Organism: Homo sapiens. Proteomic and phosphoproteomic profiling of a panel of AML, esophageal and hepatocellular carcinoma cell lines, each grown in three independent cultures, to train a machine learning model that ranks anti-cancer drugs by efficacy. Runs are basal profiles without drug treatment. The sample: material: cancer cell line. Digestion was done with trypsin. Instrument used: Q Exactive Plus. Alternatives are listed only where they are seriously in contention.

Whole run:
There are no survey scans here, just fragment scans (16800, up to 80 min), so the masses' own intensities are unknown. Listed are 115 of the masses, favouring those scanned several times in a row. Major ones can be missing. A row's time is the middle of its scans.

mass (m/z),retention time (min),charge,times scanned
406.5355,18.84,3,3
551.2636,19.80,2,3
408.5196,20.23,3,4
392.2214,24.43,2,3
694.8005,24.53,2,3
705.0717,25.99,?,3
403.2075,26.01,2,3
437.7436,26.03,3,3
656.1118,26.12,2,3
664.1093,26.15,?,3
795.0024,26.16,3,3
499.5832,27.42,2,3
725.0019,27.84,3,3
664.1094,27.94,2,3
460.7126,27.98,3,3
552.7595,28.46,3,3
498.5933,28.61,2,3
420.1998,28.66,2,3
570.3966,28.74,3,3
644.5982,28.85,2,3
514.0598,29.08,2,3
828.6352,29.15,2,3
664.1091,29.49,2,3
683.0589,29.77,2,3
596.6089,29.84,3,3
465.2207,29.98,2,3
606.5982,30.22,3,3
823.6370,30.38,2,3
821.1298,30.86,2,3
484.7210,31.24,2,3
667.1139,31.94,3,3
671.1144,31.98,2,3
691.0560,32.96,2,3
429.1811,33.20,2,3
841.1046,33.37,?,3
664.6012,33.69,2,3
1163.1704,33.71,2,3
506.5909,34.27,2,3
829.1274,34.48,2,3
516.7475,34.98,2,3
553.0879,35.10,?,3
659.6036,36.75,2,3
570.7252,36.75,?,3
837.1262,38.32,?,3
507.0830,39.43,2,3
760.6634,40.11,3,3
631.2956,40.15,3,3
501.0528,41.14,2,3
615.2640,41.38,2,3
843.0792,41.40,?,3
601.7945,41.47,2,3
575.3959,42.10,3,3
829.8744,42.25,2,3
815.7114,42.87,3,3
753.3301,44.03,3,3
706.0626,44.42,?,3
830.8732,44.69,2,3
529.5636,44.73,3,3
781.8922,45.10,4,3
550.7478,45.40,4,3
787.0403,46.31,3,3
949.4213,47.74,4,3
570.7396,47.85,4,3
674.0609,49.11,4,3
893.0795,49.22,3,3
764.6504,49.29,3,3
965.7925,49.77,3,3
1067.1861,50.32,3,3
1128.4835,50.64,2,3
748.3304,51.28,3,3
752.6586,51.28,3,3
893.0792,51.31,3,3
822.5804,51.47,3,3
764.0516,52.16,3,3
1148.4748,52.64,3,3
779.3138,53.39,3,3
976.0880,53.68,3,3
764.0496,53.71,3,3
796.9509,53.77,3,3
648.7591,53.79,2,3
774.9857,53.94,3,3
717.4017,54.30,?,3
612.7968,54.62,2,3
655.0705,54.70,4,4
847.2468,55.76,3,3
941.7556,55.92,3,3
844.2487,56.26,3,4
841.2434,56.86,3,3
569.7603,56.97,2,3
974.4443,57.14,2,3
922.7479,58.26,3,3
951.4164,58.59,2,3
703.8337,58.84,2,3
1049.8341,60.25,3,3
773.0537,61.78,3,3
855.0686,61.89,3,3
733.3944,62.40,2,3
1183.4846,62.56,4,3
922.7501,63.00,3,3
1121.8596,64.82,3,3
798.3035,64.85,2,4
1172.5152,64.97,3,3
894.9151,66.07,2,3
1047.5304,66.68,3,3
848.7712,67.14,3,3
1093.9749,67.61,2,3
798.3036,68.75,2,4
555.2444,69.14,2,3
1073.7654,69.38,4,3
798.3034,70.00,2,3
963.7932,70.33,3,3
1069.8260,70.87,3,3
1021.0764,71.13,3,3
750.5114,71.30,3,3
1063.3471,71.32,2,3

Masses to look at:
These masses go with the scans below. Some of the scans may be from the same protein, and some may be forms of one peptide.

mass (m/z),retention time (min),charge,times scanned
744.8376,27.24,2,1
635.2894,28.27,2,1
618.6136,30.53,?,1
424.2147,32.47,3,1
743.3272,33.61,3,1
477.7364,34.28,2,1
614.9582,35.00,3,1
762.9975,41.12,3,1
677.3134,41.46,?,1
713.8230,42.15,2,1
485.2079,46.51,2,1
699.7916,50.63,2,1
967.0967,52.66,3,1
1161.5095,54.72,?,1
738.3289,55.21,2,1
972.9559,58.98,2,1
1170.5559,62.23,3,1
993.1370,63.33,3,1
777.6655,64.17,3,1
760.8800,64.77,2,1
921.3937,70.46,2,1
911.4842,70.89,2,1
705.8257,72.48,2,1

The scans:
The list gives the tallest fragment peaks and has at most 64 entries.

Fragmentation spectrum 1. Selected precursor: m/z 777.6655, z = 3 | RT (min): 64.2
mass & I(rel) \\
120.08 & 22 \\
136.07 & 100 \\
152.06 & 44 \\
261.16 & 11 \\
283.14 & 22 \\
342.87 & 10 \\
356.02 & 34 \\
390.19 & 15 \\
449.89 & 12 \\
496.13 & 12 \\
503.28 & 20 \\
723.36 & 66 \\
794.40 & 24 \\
Sequences that fit:
  SAYPGQITS[Phospho]NMFC[Carbamidomethyl]AGYLEGGK (30%)
  S[Phospho]AYPGQITSNMFC[Carbamidomethyl]AGYLEGGK (25%)
  SAYPGQIT[Phospho]SNMFC[Carbamidomethyl]AGYLEGGK (20%)
  SAY[Phospho]PGQITSNMFC[Carbamidomethyl]AGYLEGGK (15%)
Marked peaks for the leading candidate:
120.08 immonium F
136.07 immonium Y
261.16 y3
283.14 internal-PGQ
390.19 y4
503.28 y5
723.36 y7
794.40 y8

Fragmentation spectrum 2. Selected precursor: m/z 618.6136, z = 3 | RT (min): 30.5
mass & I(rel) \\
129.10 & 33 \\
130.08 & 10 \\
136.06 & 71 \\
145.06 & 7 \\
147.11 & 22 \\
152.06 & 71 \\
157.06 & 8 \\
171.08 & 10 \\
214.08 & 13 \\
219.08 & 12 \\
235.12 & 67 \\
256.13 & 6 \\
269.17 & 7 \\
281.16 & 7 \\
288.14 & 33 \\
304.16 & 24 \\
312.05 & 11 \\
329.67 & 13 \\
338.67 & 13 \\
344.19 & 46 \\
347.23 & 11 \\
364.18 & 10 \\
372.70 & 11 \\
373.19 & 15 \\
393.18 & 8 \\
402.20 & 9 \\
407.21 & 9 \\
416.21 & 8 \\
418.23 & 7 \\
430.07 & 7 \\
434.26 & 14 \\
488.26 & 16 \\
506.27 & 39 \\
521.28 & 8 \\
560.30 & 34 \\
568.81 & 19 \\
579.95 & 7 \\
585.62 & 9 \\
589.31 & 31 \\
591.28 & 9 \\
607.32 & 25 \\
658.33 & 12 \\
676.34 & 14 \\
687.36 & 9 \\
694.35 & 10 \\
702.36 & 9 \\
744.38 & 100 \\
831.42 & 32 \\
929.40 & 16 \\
Sequences that fit:
  HPASLTSSGSSGS[Phospho]PSSSIK (95%)
Marked peaks:
129.10 y1-H2O
130.08 y1-NH3
145.06 internal-SG
147.11 y1
235.12 b2
256.13 internal-PAS
288.14 b3-H2O
304.16 b6²⁺
338.67 b7-H2O²⁺
344.19 y7-H3PO4²⁺
347.23 y3
372.70 y8-H3PO4²⁺
393.18 b4
416.21 y9-H3PO4²⁺
434.26 y4
488.26 b5-H2O
506.27 b5
521.28 y5
589.31 b6-H2O
607.32 b6
676.34 b7-H2O
687.36 y7-H3PO4
694.35 b7
744.38 y8-H3PO4
831.42 y9-H3PO4
929.40 y9

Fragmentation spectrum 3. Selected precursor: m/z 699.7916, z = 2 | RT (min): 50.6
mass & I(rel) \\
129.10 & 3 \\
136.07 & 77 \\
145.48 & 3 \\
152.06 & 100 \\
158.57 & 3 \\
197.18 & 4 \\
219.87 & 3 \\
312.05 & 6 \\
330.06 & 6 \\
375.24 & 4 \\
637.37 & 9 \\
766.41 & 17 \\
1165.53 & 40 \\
Sequences that fit:
  YS[Phospho]GNMEYVISR (80%)
  Y[Phospho]SGNMEYVISR (5%)
Marked peaks for the leading candidate:
375.24 y3
637.37 y5
766.41 y6

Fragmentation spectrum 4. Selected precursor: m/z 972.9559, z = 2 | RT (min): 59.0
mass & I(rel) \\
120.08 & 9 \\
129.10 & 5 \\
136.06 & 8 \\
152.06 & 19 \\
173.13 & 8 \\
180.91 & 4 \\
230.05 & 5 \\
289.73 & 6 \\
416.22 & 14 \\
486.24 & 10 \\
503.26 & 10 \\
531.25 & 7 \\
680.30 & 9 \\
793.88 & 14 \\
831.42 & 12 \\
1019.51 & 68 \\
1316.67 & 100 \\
Sequences that fit:
  FSLS[Phospho]NPSLSTTNLSGPSR (50%)
  FS[Phospho]LSNPSLSTTNLSGPSR (40%)
Marked peaks for the leading candidate:
120.08 immonium F
416.22 y4
486.24 y5-NH3
503.26 y5
531.25 b5-H3PO4
831.42 y8
1019.51 y10
1316.67 y13

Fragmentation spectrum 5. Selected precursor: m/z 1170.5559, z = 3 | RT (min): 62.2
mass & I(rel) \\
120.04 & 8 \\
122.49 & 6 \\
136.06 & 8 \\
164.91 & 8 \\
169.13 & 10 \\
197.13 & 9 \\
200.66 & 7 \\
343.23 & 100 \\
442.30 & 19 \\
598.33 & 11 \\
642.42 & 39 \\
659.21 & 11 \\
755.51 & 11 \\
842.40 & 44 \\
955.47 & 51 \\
Sequences that fit:
  RAEQIEDINNTGTESASEEGDDS[Phospho]LLITVVPVK (15%)
  RAEQIEDINNTGTESAS[Phospho]EEGDDSLLITVVPVK (15%)
  RAEQIEDINNTGTES[Phospho]ASEEGDDSLLITVVPVK (15%)
  RAEQIEDINNT[Phospho]GTESASEEGDDSLLITVVPVK (10%)
  anything else (45%)
Marked peaks for the leading candidate:
169.13 internal-VP-CO
197.13 internal-VP
343.23 y3
442.30 y4
598.33 b5
642.42 y6
755.51 y7
842.40 b7
955.47 b8

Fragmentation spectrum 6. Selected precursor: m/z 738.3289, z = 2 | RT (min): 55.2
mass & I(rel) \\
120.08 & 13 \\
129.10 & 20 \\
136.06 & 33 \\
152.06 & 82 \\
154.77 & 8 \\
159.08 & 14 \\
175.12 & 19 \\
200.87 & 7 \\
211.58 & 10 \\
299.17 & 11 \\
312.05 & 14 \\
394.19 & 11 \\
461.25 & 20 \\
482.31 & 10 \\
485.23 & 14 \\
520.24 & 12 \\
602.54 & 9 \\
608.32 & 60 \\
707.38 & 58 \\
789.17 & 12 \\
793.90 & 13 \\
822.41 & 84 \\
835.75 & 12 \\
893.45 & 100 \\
Sequences that fit:
  GTSGS[Phospho]LADVFANTR (65%)
  GTS[Phospho]GSLADVFANTR (30%)
Marked peaks for the leading candidate:
120.08 immonium F
159.08 b2
175.12 y1
461.25 y4
485.23 b6-H3PO4
608.32 y5
707.38 y6
822.41 y7
893.45 y8

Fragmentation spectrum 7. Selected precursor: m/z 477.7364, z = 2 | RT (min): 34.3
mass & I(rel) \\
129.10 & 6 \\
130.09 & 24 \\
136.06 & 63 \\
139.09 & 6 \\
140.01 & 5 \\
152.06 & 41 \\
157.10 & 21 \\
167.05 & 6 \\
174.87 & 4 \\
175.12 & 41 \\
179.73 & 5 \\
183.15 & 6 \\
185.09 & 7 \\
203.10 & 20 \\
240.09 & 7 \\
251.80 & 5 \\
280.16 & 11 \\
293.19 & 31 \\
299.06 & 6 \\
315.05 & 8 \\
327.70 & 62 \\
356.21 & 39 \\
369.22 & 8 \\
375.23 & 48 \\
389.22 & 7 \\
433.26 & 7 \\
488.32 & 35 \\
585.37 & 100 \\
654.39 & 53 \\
Sequences that fit:
  TTS[Phospho]PITVR (99%)
Marked peaks:
175.12 y1
185.09 b2-H2O
203.10 b2
293.19 y5²⁺
327.70 y6-H3PO4²⁺
375.23 y3
488.32 y4
585.37 y5
654.39 y6-H3PO4

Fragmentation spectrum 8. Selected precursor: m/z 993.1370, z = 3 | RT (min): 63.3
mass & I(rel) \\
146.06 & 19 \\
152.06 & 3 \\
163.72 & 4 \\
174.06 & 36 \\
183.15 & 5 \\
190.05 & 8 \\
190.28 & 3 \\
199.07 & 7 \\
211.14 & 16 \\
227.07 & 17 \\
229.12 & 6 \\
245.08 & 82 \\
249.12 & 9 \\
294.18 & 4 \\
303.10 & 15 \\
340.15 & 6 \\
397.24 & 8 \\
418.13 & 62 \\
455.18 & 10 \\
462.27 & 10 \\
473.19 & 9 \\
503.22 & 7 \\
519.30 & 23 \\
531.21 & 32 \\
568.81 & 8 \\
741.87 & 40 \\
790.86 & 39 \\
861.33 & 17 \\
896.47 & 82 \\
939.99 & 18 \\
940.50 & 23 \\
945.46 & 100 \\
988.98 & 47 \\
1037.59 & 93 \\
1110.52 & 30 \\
Sequences that fit: unassigned

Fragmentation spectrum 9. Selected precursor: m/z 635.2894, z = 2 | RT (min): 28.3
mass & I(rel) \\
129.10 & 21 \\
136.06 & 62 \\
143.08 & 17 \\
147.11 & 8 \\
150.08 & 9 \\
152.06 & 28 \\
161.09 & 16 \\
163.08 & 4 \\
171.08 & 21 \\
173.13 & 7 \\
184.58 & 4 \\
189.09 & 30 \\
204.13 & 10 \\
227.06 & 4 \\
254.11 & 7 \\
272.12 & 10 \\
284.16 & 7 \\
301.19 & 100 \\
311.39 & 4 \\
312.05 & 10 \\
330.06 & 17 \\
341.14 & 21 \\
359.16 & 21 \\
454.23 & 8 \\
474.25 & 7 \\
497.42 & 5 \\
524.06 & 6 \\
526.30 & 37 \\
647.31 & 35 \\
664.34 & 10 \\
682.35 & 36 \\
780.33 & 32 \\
Sequences that fit:
  STTSISS[Phospho]PQPGK (75%)
  STTSIS[Phospho]SPQPGK (20%)
Marked peaks for the leading candidate:
129.10 y1-H2O
147.11 y1
161.09 a2
171.08 b2-H2O
189.09 b2
204.13 y2
272.12 b3-H2O
284.16 y3-NH3
301.19 y3
359.16 b4-H2O
526.30 y5
682.35 y7-H3PO4
780.33 y7

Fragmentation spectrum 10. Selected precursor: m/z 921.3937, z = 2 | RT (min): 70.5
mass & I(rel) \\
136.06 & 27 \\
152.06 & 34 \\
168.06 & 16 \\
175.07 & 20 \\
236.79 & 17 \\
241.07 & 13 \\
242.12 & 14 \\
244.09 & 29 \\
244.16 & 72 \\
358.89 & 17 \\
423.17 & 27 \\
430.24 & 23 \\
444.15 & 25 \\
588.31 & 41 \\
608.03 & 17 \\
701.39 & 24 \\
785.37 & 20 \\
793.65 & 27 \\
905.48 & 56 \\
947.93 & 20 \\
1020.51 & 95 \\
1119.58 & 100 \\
Sequences that fit:
  SSS[Phospho]MSYVDGFIGTWPK (65%)
  SSSMS[Phospho]YVDGFIGTWPK (25%)
Marked peaks for the leading candidate:
175.07 b2
244.09 b3-H3PO4
244.16 y2
430.24 y3
588.31 y5
701.39 y6
785.37 y14-H3PO4²⁺
905.48 y8
1020.51 y9
1119.58 y10

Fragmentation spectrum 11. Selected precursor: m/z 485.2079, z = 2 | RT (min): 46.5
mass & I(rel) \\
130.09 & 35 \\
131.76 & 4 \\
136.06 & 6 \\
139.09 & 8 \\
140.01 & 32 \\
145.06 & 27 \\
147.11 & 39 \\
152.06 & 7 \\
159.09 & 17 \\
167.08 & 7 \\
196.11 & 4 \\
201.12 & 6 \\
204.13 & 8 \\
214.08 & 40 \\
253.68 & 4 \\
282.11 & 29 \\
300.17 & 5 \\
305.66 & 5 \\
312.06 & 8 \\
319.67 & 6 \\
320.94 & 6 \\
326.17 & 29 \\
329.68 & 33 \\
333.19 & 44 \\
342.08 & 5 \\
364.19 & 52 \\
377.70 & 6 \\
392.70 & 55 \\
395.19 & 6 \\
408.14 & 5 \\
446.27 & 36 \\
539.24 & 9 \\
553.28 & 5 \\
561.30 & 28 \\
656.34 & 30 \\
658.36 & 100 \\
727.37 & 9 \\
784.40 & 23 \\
Sequences that fit:
  SGS[Phospho]PDLWK (99%)
Marked peaks:
130.09 y1-NH3
145.06 b2
147.11 y1
159.09 immonium W
214.08 b3-H3PO4
300.17 internal-LW
312.06 b3
326.17 internal-PDL
329.68 y5²⁺
333.19 y2
364.19 y6-H3PO4²⁺
392.70 y7-H3PO4²⁺
446.27 y3
539.24 b6-H3PO4
561.30 y4
658.36 y5
727.37 y6-H3PO4
784.40 y7-H3PO4

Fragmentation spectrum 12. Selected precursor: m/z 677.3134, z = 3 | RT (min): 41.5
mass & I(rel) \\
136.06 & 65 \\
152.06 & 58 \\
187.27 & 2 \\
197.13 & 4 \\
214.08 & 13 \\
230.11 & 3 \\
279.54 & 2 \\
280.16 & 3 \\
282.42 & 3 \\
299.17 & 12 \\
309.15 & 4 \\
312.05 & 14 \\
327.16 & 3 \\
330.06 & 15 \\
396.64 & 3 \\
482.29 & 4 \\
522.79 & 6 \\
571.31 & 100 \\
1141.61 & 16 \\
Sequences that fit:
  S[Phospho]SGLST[Phospho]PVPPSAGHLAHVR (30%)
  SS[Phospho]GLST[Phospho]PVPPSAGHLAHVR (20%)
  S[Phospho]SGLS[Phospho]TPVPPSAGHLAHVR (15%)
  SS[Phospho]GLS[Phospho]TPVPPSAGHLAHVR (10%)
  anything else (25%)
Marked peaks for the leading candidate:
197.13 internal-PV
214.08 b3-H3PO4
327.16 b4-H3PO4
482.29 y4
522.79 y10²⁺
571.31 y11²⁺
1141.61 y11

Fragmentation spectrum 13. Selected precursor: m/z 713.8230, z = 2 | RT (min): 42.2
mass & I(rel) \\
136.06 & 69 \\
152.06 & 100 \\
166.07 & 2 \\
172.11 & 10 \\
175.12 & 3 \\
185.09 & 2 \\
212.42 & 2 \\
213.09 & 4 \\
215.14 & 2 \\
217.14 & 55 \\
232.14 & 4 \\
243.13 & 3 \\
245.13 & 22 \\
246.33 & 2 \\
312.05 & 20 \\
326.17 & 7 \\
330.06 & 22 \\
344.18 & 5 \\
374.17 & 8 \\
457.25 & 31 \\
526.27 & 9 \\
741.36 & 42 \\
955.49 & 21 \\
Sequences that fit:
  MLETLSQS[Phospho]PQGR (80%)
  MLETLS[Phospho]QSPQGR (5%)
  anything else (15%)
Marked peaks for the leading candidate:
175.12 y1
215.14 internal-TL
217.14 a2
232.14 y2
243.13 internal-LE
245.13 b2
326.17 internal-LET-H2O
344.18 internal-LET
374.17 b3
457.25 y4
526.27 y5-H3PO4
741.36 y7-H3PO4
955.49 y9-H3PO4

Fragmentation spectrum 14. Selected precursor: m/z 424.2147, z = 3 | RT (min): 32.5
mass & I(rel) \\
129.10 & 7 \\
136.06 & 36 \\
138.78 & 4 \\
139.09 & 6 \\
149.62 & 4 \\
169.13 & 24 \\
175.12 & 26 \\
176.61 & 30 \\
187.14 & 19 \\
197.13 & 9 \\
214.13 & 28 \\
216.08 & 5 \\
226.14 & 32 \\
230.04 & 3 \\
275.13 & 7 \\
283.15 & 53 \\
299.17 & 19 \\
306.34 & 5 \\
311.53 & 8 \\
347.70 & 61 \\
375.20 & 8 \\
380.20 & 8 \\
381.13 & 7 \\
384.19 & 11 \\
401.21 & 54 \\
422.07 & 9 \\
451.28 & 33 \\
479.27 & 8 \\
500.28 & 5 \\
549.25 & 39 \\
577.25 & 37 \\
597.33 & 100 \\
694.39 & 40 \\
Sequences that fit:
  RGS[Phospho]PVPPVPER (99%)
Marked peaks:
169.13 internal-PV-CO
175.12 y1
197.13 internal-PV
214.13 b2
283.15 b3-H3PO4
299.17 y5²⁺
347.70 y6²⁺
380.20 b4-H3PO4
381.13 b3
384.19 y3-NH3
401.21 y3
479.27 b5-H3PO4
500.28 y4
549.25 y10-NH3²⁺
577.25 b5
597.33 y5
694.39 y6

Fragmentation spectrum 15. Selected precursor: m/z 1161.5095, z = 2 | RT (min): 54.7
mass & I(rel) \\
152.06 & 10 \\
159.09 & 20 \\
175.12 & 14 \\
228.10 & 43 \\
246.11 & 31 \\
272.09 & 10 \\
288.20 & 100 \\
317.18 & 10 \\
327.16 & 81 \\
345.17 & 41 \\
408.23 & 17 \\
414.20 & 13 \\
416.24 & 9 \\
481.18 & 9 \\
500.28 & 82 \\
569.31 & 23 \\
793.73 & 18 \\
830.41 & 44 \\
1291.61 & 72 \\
Sequences that fit:
  SASVVSSDSISTSADNFS[Phospho]PDLR (90%)
Marked peaks:
175.12 y1
228.10 b3-H2O
246.11 b3
288.20 y2
317.18 a4
327.16 b4-H2O
345.17 b4
500.28 y4
569.31 y5-H3PO4
830.41 y7-H3PO4

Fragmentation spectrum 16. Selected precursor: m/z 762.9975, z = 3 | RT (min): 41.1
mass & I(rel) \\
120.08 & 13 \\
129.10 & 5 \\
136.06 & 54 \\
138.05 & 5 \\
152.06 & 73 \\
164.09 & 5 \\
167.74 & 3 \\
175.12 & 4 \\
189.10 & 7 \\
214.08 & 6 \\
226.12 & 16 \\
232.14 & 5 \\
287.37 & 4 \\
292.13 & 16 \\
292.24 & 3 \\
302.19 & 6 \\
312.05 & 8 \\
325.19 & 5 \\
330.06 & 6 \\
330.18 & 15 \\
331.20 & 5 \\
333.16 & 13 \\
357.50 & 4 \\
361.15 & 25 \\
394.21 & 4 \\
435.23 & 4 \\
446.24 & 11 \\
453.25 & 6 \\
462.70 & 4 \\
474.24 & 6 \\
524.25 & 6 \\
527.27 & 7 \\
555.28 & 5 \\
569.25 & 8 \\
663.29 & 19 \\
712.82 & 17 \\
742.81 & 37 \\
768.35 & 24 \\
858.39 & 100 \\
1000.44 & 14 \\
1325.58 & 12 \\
Sequences that fit:
  SGS[Phospho]FIYQVSTHEQSESAHGR (40%)
  S[Phospho]GSFIYQVSTHEQSESAHGR (30%)
  S[Phospho]GSFLYQVSTHEQSESAHGR (30%)
Marked peaks for the leading candidate:
120.08 immonium F
175.12 y1
214.08 b3-H3PO4
232.14 y2
292.13 internal-YQ
361.15 b4-H3PO4
474.24 b5-H3PO4
527.27 y5
569.25 y10²⁺
663.29 y12²⁺
712.82 y13²⁺
768.35 y14-NH3²⁺
858.39 y15²⁺
1000.44 y9
1325.58 y12

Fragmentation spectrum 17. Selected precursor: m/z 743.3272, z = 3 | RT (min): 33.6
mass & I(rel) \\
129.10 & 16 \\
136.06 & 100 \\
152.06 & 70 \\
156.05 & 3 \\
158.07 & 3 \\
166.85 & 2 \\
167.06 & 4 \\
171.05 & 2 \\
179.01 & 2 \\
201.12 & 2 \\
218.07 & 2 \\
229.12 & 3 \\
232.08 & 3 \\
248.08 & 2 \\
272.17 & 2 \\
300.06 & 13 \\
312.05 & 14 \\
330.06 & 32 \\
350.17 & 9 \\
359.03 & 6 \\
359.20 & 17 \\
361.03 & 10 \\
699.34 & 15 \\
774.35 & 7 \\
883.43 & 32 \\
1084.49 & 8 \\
Sequences that fit:
  KTEMDKS[Phospho]PFNSPSPQDSPR (65%)
  KTEMDKSPFNS[Phospho]PSPQDSPR (15%)
  KT[Phospho]EMDKSPFNSPSPQDSPR (10%)
Marked peaks for the leading candidate:
272.17 y2
350.17 y6²⁺
359.20 y3
699.34 y6
883.43 y8
1084.49 y10

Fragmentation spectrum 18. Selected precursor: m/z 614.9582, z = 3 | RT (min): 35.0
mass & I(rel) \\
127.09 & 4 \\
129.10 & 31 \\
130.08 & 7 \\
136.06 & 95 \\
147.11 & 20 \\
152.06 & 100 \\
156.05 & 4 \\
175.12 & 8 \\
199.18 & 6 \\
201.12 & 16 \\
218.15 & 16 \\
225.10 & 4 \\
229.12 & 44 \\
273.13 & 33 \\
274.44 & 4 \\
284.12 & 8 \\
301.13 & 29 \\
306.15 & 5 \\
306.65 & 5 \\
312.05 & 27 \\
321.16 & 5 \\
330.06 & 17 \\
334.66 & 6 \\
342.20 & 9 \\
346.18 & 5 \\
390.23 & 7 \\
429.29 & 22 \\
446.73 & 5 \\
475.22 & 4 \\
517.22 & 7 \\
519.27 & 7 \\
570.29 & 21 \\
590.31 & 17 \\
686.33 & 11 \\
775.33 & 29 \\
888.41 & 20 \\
Sequences that fit: not identified

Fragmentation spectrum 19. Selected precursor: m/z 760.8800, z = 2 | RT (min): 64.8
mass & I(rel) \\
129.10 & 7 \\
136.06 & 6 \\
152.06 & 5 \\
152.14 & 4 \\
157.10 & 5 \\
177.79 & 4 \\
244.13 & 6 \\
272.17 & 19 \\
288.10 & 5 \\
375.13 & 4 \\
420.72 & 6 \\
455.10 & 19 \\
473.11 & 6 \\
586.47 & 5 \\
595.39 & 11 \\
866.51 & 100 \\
Sequences that fit:
  GVSMS[Phospho]LPSSPLLPR (80%)
  GVS[Phospho]MSLPSSPLLPR (5%)
Marked peaks for the leading candidate:
129.10 a2
157.10 b2
244.13 b3
272.17 y2
595.39 y5
866.51 y8

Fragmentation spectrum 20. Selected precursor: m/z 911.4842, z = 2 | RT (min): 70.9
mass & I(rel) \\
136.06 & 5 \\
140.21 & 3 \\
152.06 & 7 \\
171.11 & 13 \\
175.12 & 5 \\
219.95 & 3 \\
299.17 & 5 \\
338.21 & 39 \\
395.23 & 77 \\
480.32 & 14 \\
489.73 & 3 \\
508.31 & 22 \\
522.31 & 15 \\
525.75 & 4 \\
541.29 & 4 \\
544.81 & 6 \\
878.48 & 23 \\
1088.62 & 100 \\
Sequences that fit:
  [Gln->pyro-Glu]-QLLGLQPISTVS[Phospho]PLHR (70%)
  [Gln->pyro-Glu]-QLLGLQPIST[Phospho]VSPLHR (10%)
  [Gln->pyro-Glu]-QLLGLQPIS[Phospho]TVSPLHR (5%)
Marked peaks for the leading candidate:
171.11 internal-LG
175.12 y1
299.17 internal-GLQ
338.21 b3
395.23 b4
480.32 a5
508.31 b5
522.31 y4
544.81 y10-H3PO4²⁺
878.48 y8-H3PO4
1088.62 y10-H3PO4

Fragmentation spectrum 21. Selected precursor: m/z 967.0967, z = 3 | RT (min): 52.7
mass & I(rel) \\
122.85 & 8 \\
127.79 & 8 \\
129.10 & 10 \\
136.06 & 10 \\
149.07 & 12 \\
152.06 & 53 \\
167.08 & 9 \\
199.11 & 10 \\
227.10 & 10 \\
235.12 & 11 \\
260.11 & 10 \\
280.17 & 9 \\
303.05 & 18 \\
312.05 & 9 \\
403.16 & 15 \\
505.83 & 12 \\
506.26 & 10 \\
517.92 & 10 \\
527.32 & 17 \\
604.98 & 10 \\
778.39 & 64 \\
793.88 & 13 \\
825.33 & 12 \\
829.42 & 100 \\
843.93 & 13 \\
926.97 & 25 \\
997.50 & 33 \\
Sequences that fit:
  MQNGFGSPEPSLPGTPHS[Phospho]PAPPSGGTWK with an M+1 precursor (30%)
  MQNGFGSPEPSLPGT[Phospho]PHSPAPPSGGTWK with an M+1 precursor (10%)
  anything else (60%)
Marked peaks for the leading candidate:
129.10 y1-H2O
199.11 internal-TP
227.10 internal-PE
235.12 internal-PH
260.11 b2
778.39 y16-H3PO4²⁺
829.42 y8
926.97 y19-H3PO4²⁺
997.50 y10

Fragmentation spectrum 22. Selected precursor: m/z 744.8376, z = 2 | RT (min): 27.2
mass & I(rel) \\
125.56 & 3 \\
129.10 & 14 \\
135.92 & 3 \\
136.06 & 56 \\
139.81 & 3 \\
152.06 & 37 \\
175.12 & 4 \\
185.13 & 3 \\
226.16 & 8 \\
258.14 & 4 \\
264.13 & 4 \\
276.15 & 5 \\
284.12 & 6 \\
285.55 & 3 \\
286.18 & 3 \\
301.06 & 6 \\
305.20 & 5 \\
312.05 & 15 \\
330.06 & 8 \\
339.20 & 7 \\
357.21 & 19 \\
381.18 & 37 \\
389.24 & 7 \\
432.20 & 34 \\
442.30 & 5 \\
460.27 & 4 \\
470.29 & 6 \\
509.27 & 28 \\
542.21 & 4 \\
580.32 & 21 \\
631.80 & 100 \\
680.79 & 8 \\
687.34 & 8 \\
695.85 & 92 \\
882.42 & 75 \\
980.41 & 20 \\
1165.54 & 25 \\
Sequences that fit:
  KPPADPAAAAS[Phospho]PC[Carbamidomethyl]R (75%)
  anything else (25%)
Marked peaks:
175.12 y1
226.16 b2
284.12 internal-PAD
305.20 b3-H2O
381.18 internal-PPAD
432.20 y3
509.27 b5
631.80 y13-H3PO4²⁺
680.79 y13²⁺
695.85 prec-H3PO4²⁺
882.42 y9-H3PO4
980.41 y9
1165.54 y12-H3PO4

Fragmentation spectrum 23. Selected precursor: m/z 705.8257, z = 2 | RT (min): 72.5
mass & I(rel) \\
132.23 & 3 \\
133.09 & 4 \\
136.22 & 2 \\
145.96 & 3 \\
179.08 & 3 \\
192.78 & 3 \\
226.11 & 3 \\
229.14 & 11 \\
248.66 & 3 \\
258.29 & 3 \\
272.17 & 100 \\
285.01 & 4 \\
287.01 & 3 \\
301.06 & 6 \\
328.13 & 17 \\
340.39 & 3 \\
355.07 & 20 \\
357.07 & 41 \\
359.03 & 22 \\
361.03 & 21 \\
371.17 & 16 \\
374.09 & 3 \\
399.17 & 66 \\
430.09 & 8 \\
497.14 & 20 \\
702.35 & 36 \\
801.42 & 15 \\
Sequences that fit: unknown

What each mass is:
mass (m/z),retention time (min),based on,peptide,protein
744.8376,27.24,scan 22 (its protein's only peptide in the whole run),KPPADPAAAAS[Phospho]PC[Carbamidomethyl]R (uncertain),"EGLN1, if the peptide is right (rests on one peptide)"
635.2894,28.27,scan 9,STTSISS[Phospho]PQPGK (site uncertain),DBNL
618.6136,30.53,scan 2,HPASLTSSGSSGS[Phospho]PSSSIK,TANC1
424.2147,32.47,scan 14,RGS[Phospho]PVPPVPER,FAM83H
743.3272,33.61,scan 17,KTEMDKS[Phospho]PFNSPSPQDSPR (site uncertain),NFIC
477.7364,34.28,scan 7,TTS[Phospho]PITVR,LATS1
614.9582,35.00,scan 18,not assigned,-
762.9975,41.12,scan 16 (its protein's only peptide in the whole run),SGS[Phospho]FIYQVSTHEQSESAHGR (site uncertain),"FLG, a contaminant (rests on one peptide)"
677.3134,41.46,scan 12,S[Phospho]SGLST[Phospho]PVPPSAGHLAHVR (only a guess),"KANK2, if the peptide is right"
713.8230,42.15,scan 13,MLETLSQS[Phospho]PQGR (site uncertain),PCBP1
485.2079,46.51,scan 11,SGS[Phospho]PDLWK,CHAMP1
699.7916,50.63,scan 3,YS[Phospho]GNMEYVISR (site uncertain),LATS1
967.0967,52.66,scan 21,MQNGFGSPEPSLPGTPHS[Phospho]PAPPSGGTWK with an M+1 precursor (only a guess),"ZNF687, if the peptide is right"
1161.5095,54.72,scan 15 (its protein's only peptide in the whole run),SASVVSSDSISTSADNFS[Phospho]PDLR,MTMR2 (rests on one peptide)
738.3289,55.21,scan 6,GTSGS[Phospho]LADVFANTR (site uncertain),DIP2B
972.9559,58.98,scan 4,FSLS[Phospho]NPSLSTTNLSGPSR (site uncertain),CRTC3
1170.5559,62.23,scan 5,RAEQIEDINNTGTESASEEGDDS[Phospho]LLITVVPVK (only a guess),"NEXN, if the peptide is right"
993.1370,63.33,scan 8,not assigned,-
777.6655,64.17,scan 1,SAYPGQITS[Phospho]NMFC[Carbamidomethyl]AGYLEGGK (site uncertain),"PRSS1 of Bos taurus, a contaminant"
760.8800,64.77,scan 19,GVSMS[Phospho]LPSSPLLPR (site uncertain),TANC1
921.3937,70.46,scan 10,SSS[Phospho]MSYVDGFIGTWPK (site uncertain),CAMSAP2
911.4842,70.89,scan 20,[Gln->pyro-Glu]-QLLGLQPISTVS[Phospho]PLHR (site uncertain),PARP4
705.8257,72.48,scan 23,not assigned,-

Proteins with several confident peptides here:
- Scans 2 and 19: 2 peptides of Protein TANC1 (TANC1, Q9C0D5). These scans cover residues 59-72 and 1656-1674 of its 1861 residues.
- Scans 3 and 7: 2 peptides of Serine/threonine-protein kinase LATS1 (LATS1, O95835). These scans cover residues 277-287 and 611-618 of its 1130 residues.